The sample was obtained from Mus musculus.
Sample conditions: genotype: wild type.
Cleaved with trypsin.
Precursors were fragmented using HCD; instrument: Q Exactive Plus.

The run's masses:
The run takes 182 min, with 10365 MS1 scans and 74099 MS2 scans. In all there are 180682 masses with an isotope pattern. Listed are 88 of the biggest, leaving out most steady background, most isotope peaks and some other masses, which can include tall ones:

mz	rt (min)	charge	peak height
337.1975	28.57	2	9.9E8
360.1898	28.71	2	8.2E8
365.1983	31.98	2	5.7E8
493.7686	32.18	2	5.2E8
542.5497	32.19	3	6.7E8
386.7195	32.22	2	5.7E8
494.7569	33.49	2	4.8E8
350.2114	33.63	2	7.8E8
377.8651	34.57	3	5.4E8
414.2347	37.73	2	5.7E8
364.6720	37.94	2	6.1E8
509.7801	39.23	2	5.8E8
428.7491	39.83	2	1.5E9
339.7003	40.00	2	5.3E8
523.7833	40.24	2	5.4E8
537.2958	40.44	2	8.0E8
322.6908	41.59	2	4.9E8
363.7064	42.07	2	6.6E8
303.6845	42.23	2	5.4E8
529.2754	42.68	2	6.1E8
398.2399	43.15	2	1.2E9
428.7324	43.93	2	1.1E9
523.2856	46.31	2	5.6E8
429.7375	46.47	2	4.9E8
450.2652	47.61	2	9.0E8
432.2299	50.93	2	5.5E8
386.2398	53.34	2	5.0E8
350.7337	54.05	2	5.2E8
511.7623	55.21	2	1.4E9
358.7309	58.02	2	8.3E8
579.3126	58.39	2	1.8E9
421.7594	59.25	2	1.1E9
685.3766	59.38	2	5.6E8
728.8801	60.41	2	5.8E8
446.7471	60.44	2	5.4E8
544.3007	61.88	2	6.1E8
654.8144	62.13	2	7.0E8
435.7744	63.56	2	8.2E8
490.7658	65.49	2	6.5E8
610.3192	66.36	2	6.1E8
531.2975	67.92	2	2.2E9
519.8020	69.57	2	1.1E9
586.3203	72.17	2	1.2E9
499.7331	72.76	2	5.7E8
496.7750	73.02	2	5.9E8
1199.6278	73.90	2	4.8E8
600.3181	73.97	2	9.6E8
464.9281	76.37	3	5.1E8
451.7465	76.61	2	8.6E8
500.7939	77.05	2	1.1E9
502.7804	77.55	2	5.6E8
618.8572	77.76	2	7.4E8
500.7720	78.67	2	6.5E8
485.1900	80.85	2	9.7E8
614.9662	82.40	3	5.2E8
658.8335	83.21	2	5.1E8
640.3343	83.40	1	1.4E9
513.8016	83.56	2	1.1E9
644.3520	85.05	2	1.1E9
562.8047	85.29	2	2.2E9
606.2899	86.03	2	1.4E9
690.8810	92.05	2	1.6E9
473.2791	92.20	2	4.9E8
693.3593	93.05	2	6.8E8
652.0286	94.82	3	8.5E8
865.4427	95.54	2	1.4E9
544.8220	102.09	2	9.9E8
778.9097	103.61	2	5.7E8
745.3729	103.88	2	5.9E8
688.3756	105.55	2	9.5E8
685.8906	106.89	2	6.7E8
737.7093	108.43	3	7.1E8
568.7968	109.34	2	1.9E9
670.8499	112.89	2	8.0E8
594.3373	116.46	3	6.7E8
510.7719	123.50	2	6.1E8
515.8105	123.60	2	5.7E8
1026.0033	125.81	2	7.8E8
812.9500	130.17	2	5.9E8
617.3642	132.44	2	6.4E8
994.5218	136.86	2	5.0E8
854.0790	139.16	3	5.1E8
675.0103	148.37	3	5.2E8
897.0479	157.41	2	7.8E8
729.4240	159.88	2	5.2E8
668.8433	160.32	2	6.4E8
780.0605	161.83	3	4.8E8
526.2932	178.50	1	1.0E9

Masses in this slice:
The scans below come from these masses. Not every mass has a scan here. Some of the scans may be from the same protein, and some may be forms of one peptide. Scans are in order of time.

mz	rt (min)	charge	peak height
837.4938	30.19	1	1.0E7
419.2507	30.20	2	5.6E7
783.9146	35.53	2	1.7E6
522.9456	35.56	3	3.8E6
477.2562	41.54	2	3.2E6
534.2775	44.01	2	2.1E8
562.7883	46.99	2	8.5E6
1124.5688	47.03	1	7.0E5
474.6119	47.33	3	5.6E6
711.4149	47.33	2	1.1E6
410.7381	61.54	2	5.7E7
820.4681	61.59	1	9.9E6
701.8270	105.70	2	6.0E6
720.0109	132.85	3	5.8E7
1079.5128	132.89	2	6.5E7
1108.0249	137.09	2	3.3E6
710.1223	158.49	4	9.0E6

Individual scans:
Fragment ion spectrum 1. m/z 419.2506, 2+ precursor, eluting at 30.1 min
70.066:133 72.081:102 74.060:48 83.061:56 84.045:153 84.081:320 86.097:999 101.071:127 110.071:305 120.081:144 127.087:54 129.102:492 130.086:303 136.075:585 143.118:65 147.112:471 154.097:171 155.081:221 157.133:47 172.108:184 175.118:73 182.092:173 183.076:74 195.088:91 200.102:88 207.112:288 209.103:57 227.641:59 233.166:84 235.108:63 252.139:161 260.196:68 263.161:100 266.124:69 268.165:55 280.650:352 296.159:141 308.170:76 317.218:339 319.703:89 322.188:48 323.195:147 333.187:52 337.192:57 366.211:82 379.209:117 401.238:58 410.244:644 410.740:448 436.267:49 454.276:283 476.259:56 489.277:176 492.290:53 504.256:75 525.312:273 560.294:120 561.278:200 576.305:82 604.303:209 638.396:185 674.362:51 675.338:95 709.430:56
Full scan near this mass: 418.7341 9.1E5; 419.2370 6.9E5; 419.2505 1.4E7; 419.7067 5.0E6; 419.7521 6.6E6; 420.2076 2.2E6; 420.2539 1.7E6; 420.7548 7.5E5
Top candidate: QALAHGLK
Certainty: high
Fragment matches:
147.112 y1 +K
260.196 y2 +L
317.218 y3 +G
454.276 y4 +H
227.641 y4²⁺
525.312 y5 +A
263.161 y5²⁺
638.396 y6 +L
319.703 y6²⁺
709.430 y7 +A
200.102 b2 +QA
129.102 y1-H2O
130.086 y1-NH3
436.267 y4-H2O
182.092 b2-H2O
183.076 b2-NH3
296.159 b3-NH3
366.211 b4-H2O
504.256 b5-NH3
252.139 b5-H2O²⁺
560.294 b6-H2O
561.278 b6-NH3
280.650 b6-H2O²⁺
674.362 b7-NH3
337.192 b7-H2O²⁺
101.071 a1
172.108 a2
410.244 prec-H2O²⁺
410.740 prec-NH3²⁺
195.088 internal HG
209.103 internal AH
266.124 internal AHG
308.170 internal HGL
322.188 internal LAH
379.209 internal LAHG
84.045 Q-NH3 immonium
84.081 K-NH3 immonium
86.097 L/I immonium
110.071 H immonium

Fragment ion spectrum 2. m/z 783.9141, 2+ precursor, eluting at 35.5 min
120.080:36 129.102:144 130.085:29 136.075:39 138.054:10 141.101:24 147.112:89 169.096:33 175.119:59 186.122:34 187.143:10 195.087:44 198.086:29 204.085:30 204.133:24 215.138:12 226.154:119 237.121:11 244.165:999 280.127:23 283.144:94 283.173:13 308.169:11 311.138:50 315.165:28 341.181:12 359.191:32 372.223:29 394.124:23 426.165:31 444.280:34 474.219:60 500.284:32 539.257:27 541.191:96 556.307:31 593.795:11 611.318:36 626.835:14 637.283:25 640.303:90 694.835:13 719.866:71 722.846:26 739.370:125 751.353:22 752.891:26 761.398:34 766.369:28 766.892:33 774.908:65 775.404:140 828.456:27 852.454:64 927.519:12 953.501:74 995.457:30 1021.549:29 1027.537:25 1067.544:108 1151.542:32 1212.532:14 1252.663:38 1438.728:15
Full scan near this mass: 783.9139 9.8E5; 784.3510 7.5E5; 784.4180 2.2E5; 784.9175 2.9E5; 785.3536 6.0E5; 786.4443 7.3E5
Top candidate: KGEK(cam)NTIVTSYNR
Certainty: fairly high
Fragment matches:
175.119 y1 +R
539.257 y4 +SYN
640.303 y5 +T
739.370 y6 +V
852.454 y7 +I
953.501 y8 +T
1067.544 y9 +N
1252.663 y10 +K(cam)
626.835 y10²⁺
1438.728 y12 +GE
719.866 y12²⁺
186.122 b2 +KG
315.165 b3 +E
500.284 b4 +K(cam)
828.456 b7 +NTI
927.519 b8 +V
169.096 b2-NH3
774.908 prec-H2O²⁺
775.404 prec-NH3²⁺
136.075 Y immonium

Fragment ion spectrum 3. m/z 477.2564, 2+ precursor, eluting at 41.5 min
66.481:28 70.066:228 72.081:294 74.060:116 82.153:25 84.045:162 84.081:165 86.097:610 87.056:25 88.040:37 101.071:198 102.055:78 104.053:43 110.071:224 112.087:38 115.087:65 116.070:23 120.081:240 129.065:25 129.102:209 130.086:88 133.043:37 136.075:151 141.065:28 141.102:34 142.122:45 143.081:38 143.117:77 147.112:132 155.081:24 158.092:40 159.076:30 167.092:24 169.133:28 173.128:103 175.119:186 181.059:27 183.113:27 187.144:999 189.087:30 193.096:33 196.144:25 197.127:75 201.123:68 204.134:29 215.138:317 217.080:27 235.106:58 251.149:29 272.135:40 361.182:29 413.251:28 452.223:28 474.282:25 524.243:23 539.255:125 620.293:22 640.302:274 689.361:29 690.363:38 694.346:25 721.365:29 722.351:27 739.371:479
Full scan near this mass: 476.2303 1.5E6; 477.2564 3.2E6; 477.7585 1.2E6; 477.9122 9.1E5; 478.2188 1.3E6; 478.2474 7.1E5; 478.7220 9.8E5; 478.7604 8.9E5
Relative to scan 2, this peptide measures about 613.32 Da lighter. Shared peaks include that scan's y1, y4, y5 and y6. Shifted by that mass: scan 2's b7 to 215.138 (b2 here).
Top candidate: TIVTSYNR
Certainty: high
Fragment matches:
175.119 y1 +R
452.223 y3 +YN
539.255 y4 +S
640.302 y5 +T
739.371 y6 +V
215.138 b2 +TI
158.092 y1-NH3
272.135 y2-NH3
721.365 y6-H2O
722.351 y6-NH3
361.182 y6-H2O²⁺
197.127 b2-H2O
74.060 a1
187.144 a2
173.128 internal VT-CO
183.113 internal VT-H2O
189.087 internal TS
201.123 internal VT
72.081 V immonium
86.097 L/I immonium
87.056 N immonium
112.087 R-NH3 immonium
136.075 Y immonium

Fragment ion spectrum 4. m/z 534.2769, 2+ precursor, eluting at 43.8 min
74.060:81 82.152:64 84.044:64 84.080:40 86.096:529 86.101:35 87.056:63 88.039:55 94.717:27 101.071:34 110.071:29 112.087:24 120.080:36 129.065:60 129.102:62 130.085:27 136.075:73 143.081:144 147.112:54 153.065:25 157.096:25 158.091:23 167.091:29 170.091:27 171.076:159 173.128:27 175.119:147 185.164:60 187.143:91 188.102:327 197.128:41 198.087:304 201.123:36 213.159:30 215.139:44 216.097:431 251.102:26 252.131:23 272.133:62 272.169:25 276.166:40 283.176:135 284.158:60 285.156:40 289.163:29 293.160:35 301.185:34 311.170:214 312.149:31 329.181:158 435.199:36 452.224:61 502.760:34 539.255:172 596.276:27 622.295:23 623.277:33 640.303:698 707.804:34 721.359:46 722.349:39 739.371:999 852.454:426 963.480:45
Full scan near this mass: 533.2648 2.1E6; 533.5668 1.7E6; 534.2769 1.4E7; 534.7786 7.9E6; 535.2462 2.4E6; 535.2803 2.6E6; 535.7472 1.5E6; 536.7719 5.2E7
Relative to scan 3, the neutral mass is about 114.04 Da heavier. The peaks in common include that scan's y1, y3, y4, y5 and y6. Shifted by that mass: scan 3's b2 to 329.181 (b3 here).
Top candidate: NTIVTSYNR
Certainty: high
Fragment matches:
175.119 y1 +R
289.163 y2 +N
452.224 y3 +Y
539.255 y4 +S
640.303 y5 +T
739.371 y6 +V
852.454 y7 +I
216.097 b2 +NT
329.181 b3 +I
158.091 y1-NH3
272.133 y2-NH3
435.199 y3-NH3
622.295 y5-H2O
623.277 y5-NH3
721.359 y6-H2O
722.349 y6-NH3
198.087 b2-H2O
311.170 b3-H2O
87.056 a1
188.102 a2
301.185 a3
173.128 internal VT-CO
185.164 internal IV-CO
187.143 internal TI-CO
197.128 internal TI-H2O
201.123 internal VT
213.159 internal IV
215.139 internal TI
251.102 internal SY
74.060 T immonium
86.096 L/I immonium
112.087 R-NH3 immonium
136.075 Y immonium

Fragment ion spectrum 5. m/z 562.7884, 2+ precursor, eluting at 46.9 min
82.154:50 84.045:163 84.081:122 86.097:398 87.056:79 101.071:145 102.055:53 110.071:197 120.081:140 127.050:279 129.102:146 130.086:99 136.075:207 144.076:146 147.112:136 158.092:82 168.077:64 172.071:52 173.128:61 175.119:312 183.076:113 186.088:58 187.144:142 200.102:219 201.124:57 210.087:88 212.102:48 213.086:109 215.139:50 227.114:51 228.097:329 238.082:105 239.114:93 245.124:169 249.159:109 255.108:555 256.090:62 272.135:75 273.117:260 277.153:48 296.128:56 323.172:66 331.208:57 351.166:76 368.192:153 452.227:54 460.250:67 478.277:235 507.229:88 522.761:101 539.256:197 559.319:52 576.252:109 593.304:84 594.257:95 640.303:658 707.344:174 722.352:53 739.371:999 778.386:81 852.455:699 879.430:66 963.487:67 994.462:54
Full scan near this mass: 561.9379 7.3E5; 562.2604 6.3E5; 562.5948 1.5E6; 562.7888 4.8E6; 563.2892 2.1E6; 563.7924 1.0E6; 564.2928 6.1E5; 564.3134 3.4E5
Compared with scan 4, the neutral mass is about 57.02 Da heavier. The peaks in common include scan 4's y1, y3, y4, y5, y6 and y7. Moved by the same mass: that scan's b2 to 273.117.
Top candidate: (cam)-NTIVTSYNR
Certainty: fairly high
Fragment matches:
175.119 y1 +R
452.227 y3 +YN
539.256 y4 +S
640.303 y5 +T
739.371 y6 +V
852.455 y7 +I
172.071 b1 +(cam)-N
273.117 b2 +T
158.092 y1-NH3
272.135 y2-NH3
722.352 y6-NH3
255.108 b2-H2O
256.090 b2-NH3
368.192 b3-H2O
144.076 a1
245.124 a2
173.128 internal VT-CO
187.144 internal TI-CO
201.124 internal VT
215.139 internal TI
86.097 L/I immonium
87.056 N immonium
136.075 Y immonium

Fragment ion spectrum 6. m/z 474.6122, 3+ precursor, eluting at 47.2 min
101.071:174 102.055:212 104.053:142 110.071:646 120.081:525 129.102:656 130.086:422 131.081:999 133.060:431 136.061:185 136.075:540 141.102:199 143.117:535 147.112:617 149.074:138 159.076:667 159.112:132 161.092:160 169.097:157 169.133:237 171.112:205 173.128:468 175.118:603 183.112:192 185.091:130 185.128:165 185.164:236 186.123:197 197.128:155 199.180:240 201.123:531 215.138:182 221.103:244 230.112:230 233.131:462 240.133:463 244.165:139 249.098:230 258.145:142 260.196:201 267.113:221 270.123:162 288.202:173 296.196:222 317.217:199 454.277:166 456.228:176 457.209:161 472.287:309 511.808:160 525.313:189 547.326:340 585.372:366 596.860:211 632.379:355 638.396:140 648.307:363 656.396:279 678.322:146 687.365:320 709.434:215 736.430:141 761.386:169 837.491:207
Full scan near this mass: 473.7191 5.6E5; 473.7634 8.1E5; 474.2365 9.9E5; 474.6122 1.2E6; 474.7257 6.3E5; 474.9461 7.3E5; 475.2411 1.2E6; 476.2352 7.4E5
Against scan 1, this peptide measures about 584.33 Da heavier. Shared peaks include that scan's y1, y2, y3, y4, y5, y6 and y7.
Top candidate: SAAVAK(cam)QALAHGLK
Certainty: fairly high
Fragment matches:
147.112 y1 +K
260.196 y2 +L
317.217 y3 +G
159.112 y3²⁺
454.277 y4 +H
525.313 y5 +A
638.396 y6 +L
709.434 y7 +A
837.491 y8 +Q
511.808 y9²⁺ +K(cam)
547.326 y10²⁺ +A
596.860 y11²⁺ +V
632.379 y12²⁺ +A
159.076 b2 +SA
230.112 b3 +A
129.102 y1-H2O
130.086 y1-NH3
131.081 a2
101.071 Q immonium
110.071 H immonium

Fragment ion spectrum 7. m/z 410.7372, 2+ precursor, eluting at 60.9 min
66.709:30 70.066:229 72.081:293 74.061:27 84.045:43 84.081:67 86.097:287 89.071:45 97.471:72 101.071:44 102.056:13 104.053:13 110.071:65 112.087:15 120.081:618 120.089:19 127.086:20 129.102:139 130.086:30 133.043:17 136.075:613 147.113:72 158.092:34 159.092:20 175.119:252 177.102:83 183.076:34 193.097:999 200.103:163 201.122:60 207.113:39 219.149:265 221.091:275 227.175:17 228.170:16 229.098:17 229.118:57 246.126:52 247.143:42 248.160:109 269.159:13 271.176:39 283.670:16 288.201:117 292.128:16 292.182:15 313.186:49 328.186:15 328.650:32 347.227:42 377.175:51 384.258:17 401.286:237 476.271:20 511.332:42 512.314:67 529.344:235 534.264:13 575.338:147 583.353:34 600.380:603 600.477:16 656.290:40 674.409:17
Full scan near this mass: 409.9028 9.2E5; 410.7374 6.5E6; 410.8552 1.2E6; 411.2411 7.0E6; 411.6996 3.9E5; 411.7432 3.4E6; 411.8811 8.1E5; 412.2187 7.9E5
Top candidate: GYAQILR
Certainty: high
Fragment matches:
175.119 y1 +R
288.201 y2 +L
401.286 y3 +I
529.344 y4 +Q
600.380 y5 +A
221.091 b2 +GY
292.128 b3 +A
158.092 y1-NH3
271.176 y2-NH3
384.258 y3-NH3
511.332 y4-H2O
512.314 y4-NH3
583.353 y5-NH3
292.182 y5-NH3²⁺
193.097 a2
200.103 internal AQ
227.175 internal IL
313.186 internal AQI
84.045 Q-NH3 immonium
86.097 L/I immonium
101.071 Q immonium
112.087 R-NH3 immonium
136.075 Y immonium

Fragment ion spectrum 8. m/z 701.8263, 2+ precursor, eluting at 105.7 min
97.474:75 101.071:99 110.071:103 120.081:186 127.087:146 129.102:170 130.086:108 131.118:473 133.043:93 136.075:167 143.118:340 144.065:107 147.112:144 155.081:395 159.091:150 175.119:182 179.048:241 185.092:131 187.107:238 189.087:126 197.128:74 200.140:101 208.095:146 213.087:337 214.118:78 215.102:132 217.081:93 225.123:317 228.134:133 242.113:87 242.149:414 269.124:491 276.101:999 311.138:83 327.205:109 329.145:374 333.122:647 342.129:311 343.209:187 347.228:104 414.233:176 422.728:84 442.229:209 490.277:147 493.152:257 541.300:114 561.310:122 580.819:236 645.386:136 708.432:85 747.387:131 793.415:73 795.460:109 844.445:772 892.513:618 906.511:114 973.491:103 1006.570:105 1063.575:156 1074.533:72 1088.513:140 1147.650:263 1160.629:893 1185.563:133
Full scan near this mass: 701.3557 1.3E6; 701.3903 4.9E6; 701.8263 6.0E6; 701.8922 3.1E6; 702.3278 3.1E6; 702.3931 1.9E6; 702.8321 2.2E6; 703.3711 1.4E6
Top candidate: DVGGIVLANAC(cam)GPC(cam)
Certainty: high
Fragment matches:
179.048 y1 +C(cam)
276.101 y2 +P
333.122 y3 +G
493.152 y4 +C(cam)
215.102 b2 +DV
329.145 b4 +GG
442.229 b5 +I
541.300 b6 +V
311.138 b4-H2O
187.107 a2
414.233 a5
214.118 internal VGG
228.134 internal GGI
327.205 internal VGGI
133.043 C(cam) immonium
Another precursor seems to contribute: DTPDEPWAFPAR, 2+, precursor 701.33. Ions: y1 175.119, b2 217.081, y3 343.209, y4 490.277, y5 561.310, y6 747.387, y7 844.445, y8 973.491, y9 1088.513, y10 1185.563

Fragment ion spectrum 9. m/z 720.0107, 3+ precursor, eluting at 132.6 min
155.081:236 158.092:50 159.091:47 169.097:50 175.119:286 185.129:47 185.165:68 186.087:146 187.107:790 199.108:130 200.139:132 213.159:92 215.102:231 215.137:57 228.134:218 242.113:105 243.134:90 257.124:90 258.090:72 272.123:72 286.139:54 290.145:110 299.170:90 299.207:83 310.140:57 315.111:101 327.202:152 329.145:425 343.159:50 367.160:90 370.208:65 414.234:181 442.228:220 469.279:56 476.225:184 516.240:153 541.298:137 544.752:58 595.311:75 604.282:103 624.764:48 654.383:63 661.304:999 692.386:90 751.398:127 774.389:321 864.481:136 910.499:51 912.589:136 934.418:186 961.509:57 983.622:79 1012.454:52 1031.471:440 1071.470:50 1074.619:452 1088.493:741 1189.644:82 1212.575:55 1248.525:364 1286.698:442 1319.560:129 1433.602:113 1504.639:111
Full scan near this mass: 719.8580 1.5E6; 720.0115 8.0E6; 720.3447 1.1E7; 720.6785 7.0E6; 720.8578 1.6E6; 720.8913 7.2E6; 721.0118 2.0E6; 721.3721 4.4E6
Compared with scan 8, the neutral mass is about 755.37 Da heavier. Shared peaks include that scan's b2, b4, b5 and b6. Moved by the same mass: that scan's y1 to 934.418 (y7 here), y2 to 1031.471 (y8 here), y3 to 1088.493 (y9 here), y4 to 1248.525 (y10 here).
Top candidate: DVGGIVLANAC(cam)GPC(cam)IGQWDR
Certainty: high
Fragment matches:
175.119 y1 +R
290.145 y2 +D
476.225 y3 +W
604.282 y4 +Q
661.304 y5 +G
774.389 y6 +I
934.418 y7 +C(cam)
1031.471 y8 +P
516.240 y8²⁺
1088.493 y9 +G
544.752 y9²⁺
1248.525 y10 +C(cam)
624.764 y10²⁺
1319.560 y11 +A
1433.602 y12 +N
1504.639 y13 +A
215.102 b2 +DV
272.123 b3 +G
329.145 b4 +G
442.228 b5 +I
541.298 b6 +V
654.383 b7 +L
910.499 b10 +ANA
158.092 y1-NH3
1071.470 y9-NH3
187.107 a2
414.234 a5
155.081 internal GP
185.129 internal LA
185.165 internal IV-CO
186.087 internal AN
213.159 internal IV
228.134 internal GGI
257.124 internal ANA
258.090 internal PC(cam)
299.170 internal LAN
315.111 internal C(cam)GP
327.202 internal VGGI
370.208 internal LANA
159.091 W immonium

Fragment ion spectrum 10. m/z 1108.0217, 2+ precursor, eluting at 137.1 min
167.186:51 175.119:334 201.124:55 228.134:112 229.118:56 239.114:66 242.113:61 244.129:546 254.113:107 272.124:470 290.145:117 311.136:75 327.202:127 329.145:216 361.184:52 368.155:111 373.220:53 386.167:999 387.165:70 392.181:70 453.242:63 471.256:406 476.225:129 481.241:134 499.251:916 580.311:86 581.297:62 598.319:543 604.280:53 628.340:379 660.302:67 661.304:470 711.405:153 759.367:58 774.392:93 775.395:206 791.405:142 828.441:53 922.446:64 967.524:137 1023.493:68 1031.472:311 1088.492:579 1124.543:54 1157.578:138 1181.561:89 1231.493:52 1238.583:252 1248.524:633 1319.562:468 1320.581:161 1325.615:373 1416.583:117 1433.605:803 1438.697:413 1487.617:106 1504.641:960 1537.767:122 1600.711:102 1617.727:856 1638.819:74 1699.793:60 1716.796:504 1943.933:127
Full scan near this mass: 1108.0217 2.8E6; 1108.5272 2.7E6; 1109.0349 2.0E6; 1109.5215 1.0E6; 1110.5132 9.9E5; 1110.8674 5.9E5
Top candidate: (cam)-DVGGIVLANAC(cam)GPC(cam)IGQWDR
Certainty: low
Alternative assignments: D(cam)VGGIVLANAC(cam)GPC(cam)IGQWDR [very low]
Fragment matches (first sequence):
175.119 y1 +R
290.145 y2 +D
476.225 y3 +W
604.280 y4 +Q
661.304 y5 +G
774.392 y6 +I
1031.472 y8 +PC(cam)
1088.492 y9 +G
1248.524 y10 +C(cam)
1319.562 y11 +A
1433.605 y12 +N
1504.641 y13 +A
1617.727 y14 +L
1716.796 y15 +V
1943.933 y18 +GGI
272.124 b2 +(cam)-DV
329.145 b3 +G
386.167 b4 +G
499.251 b5 +I
598.319 b6 +V
711.405 b7 +L
967.524 b10 +ANA
1231.493 y10-NH3
1416.583 y12-NH3
1487.617 y13-NH3
1600.711 y14-NH3
254.113 b2-H2O
311.136 b3-H2O
368.155 b4-H2O
481.241 b5-H2O
580.311 b6-H2O
244.129 a2
471.256 a5
228.134 internal GGI
327.202 internal VGGI

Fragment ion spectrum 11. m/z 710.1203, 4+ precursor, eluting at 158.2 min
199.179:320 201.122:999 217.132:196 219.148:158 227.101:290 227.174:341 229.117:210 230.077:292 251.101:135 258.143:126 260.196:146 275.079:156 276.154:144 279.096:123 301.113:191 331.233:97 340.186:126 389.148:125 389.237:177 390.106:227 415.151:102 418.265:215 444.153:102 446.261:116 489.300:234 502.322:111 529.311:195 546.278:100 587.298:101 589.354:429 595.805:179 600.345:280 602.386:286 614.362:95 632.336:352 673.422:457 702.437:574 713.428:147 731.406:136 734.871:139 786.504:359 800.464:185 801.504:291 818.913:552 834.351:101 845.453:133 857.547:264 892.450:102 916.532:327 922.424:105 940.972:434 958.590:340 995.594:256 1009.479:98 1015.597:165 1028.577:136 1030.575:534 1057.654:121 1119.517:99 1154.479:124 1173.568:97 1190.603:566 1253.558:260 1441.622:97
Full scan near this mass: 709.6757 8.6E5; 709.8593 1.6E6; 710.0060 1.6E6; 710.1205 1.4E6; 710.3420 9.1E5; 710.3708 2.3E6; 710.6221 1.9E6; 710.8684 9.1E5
Top candidate: NDANPETH(cam)AFVTSPEIVTALAIAGTLK
Certainty: medium
Alternative assignments: NDANPE(cam)THAFVTSPEIVTALAIAGTLK [very low]
Fragment matches (first sequence):
260.196 y2 +LK
418.265 y4 +GT
489.300 y5 +A
602.386 y6 +I
673.422 y7 +A
786.504 y8 +L
857.547 y9 +A
958.590 y10 +T
1057.654 y11 +V
230.077 b2 +ND
301.113 b3 +A
415.151 b4 +N
1154.479 b10
1253.558 b11 +V
1441.622 b13 +TS
201.122 y4-NH3²⁺
340.186 internal PEI

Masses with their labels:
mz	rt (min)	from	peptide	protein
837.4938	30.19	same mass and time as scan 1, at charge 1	QALAHGLK	Aco2
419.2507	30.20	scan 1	QALAHGLK	Aco2
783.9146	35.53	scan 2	KGEK(cam)NTIVTSYNR	Aco2
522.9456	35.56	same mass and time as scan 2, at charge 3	KGEK(cam)NTIVTSYNR	Aco2
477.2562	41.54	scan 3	TIVTSYNR	Aco2
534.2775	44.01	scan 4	NTIVTSYNR	Aco2
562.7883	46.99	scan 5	(cam)-NTIVTSYNR	Aco2
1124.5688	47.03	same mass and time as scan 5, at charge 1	(cam)-NTIVTSYNR	Aco2
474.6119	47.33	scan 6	SAAVAK(cam)QALAHGLK	Aco2
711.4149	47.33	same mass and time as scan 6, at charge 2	SAAVAK(cam)QALAHGLK	Aco2
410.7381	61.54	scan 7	GYAQILR	Aco2
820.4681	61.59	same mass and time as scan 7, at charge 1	GYAQILR	Aco2
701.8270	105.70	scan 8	DVGGIVLANAC(cam)GPC(cam)	Aco2
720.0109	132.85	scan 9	DVGGIVLANAC(cam)GPC(cam)IGQWDR	Aco2
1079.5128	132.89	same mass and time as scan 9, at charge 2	DVGGIVLANAC(cam)GPC(cam)IGQWDR	Aco2
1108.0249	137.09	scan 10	(cam)-DVGGIVLANAC(cam)GPC(cam)IGQWDR (only a guess)	Aco2, if the peptide is right
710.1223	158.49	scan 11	NDANPETH(cam)AFVTSPEIVTALAIAGTLK (uncertain)	Aco2, if the peptide is right

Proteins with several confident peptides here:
- Scans 1, 2, 3, 4, 5, 6, 7, 8 and 9: 8 peptides of Aconitate hydratase, mitochondrial (Aco2, Q99KI0). These scans cover residues 396-409, 431-457 and 462-474 of its 780 residues. Scans 10 and 11 may belong here too.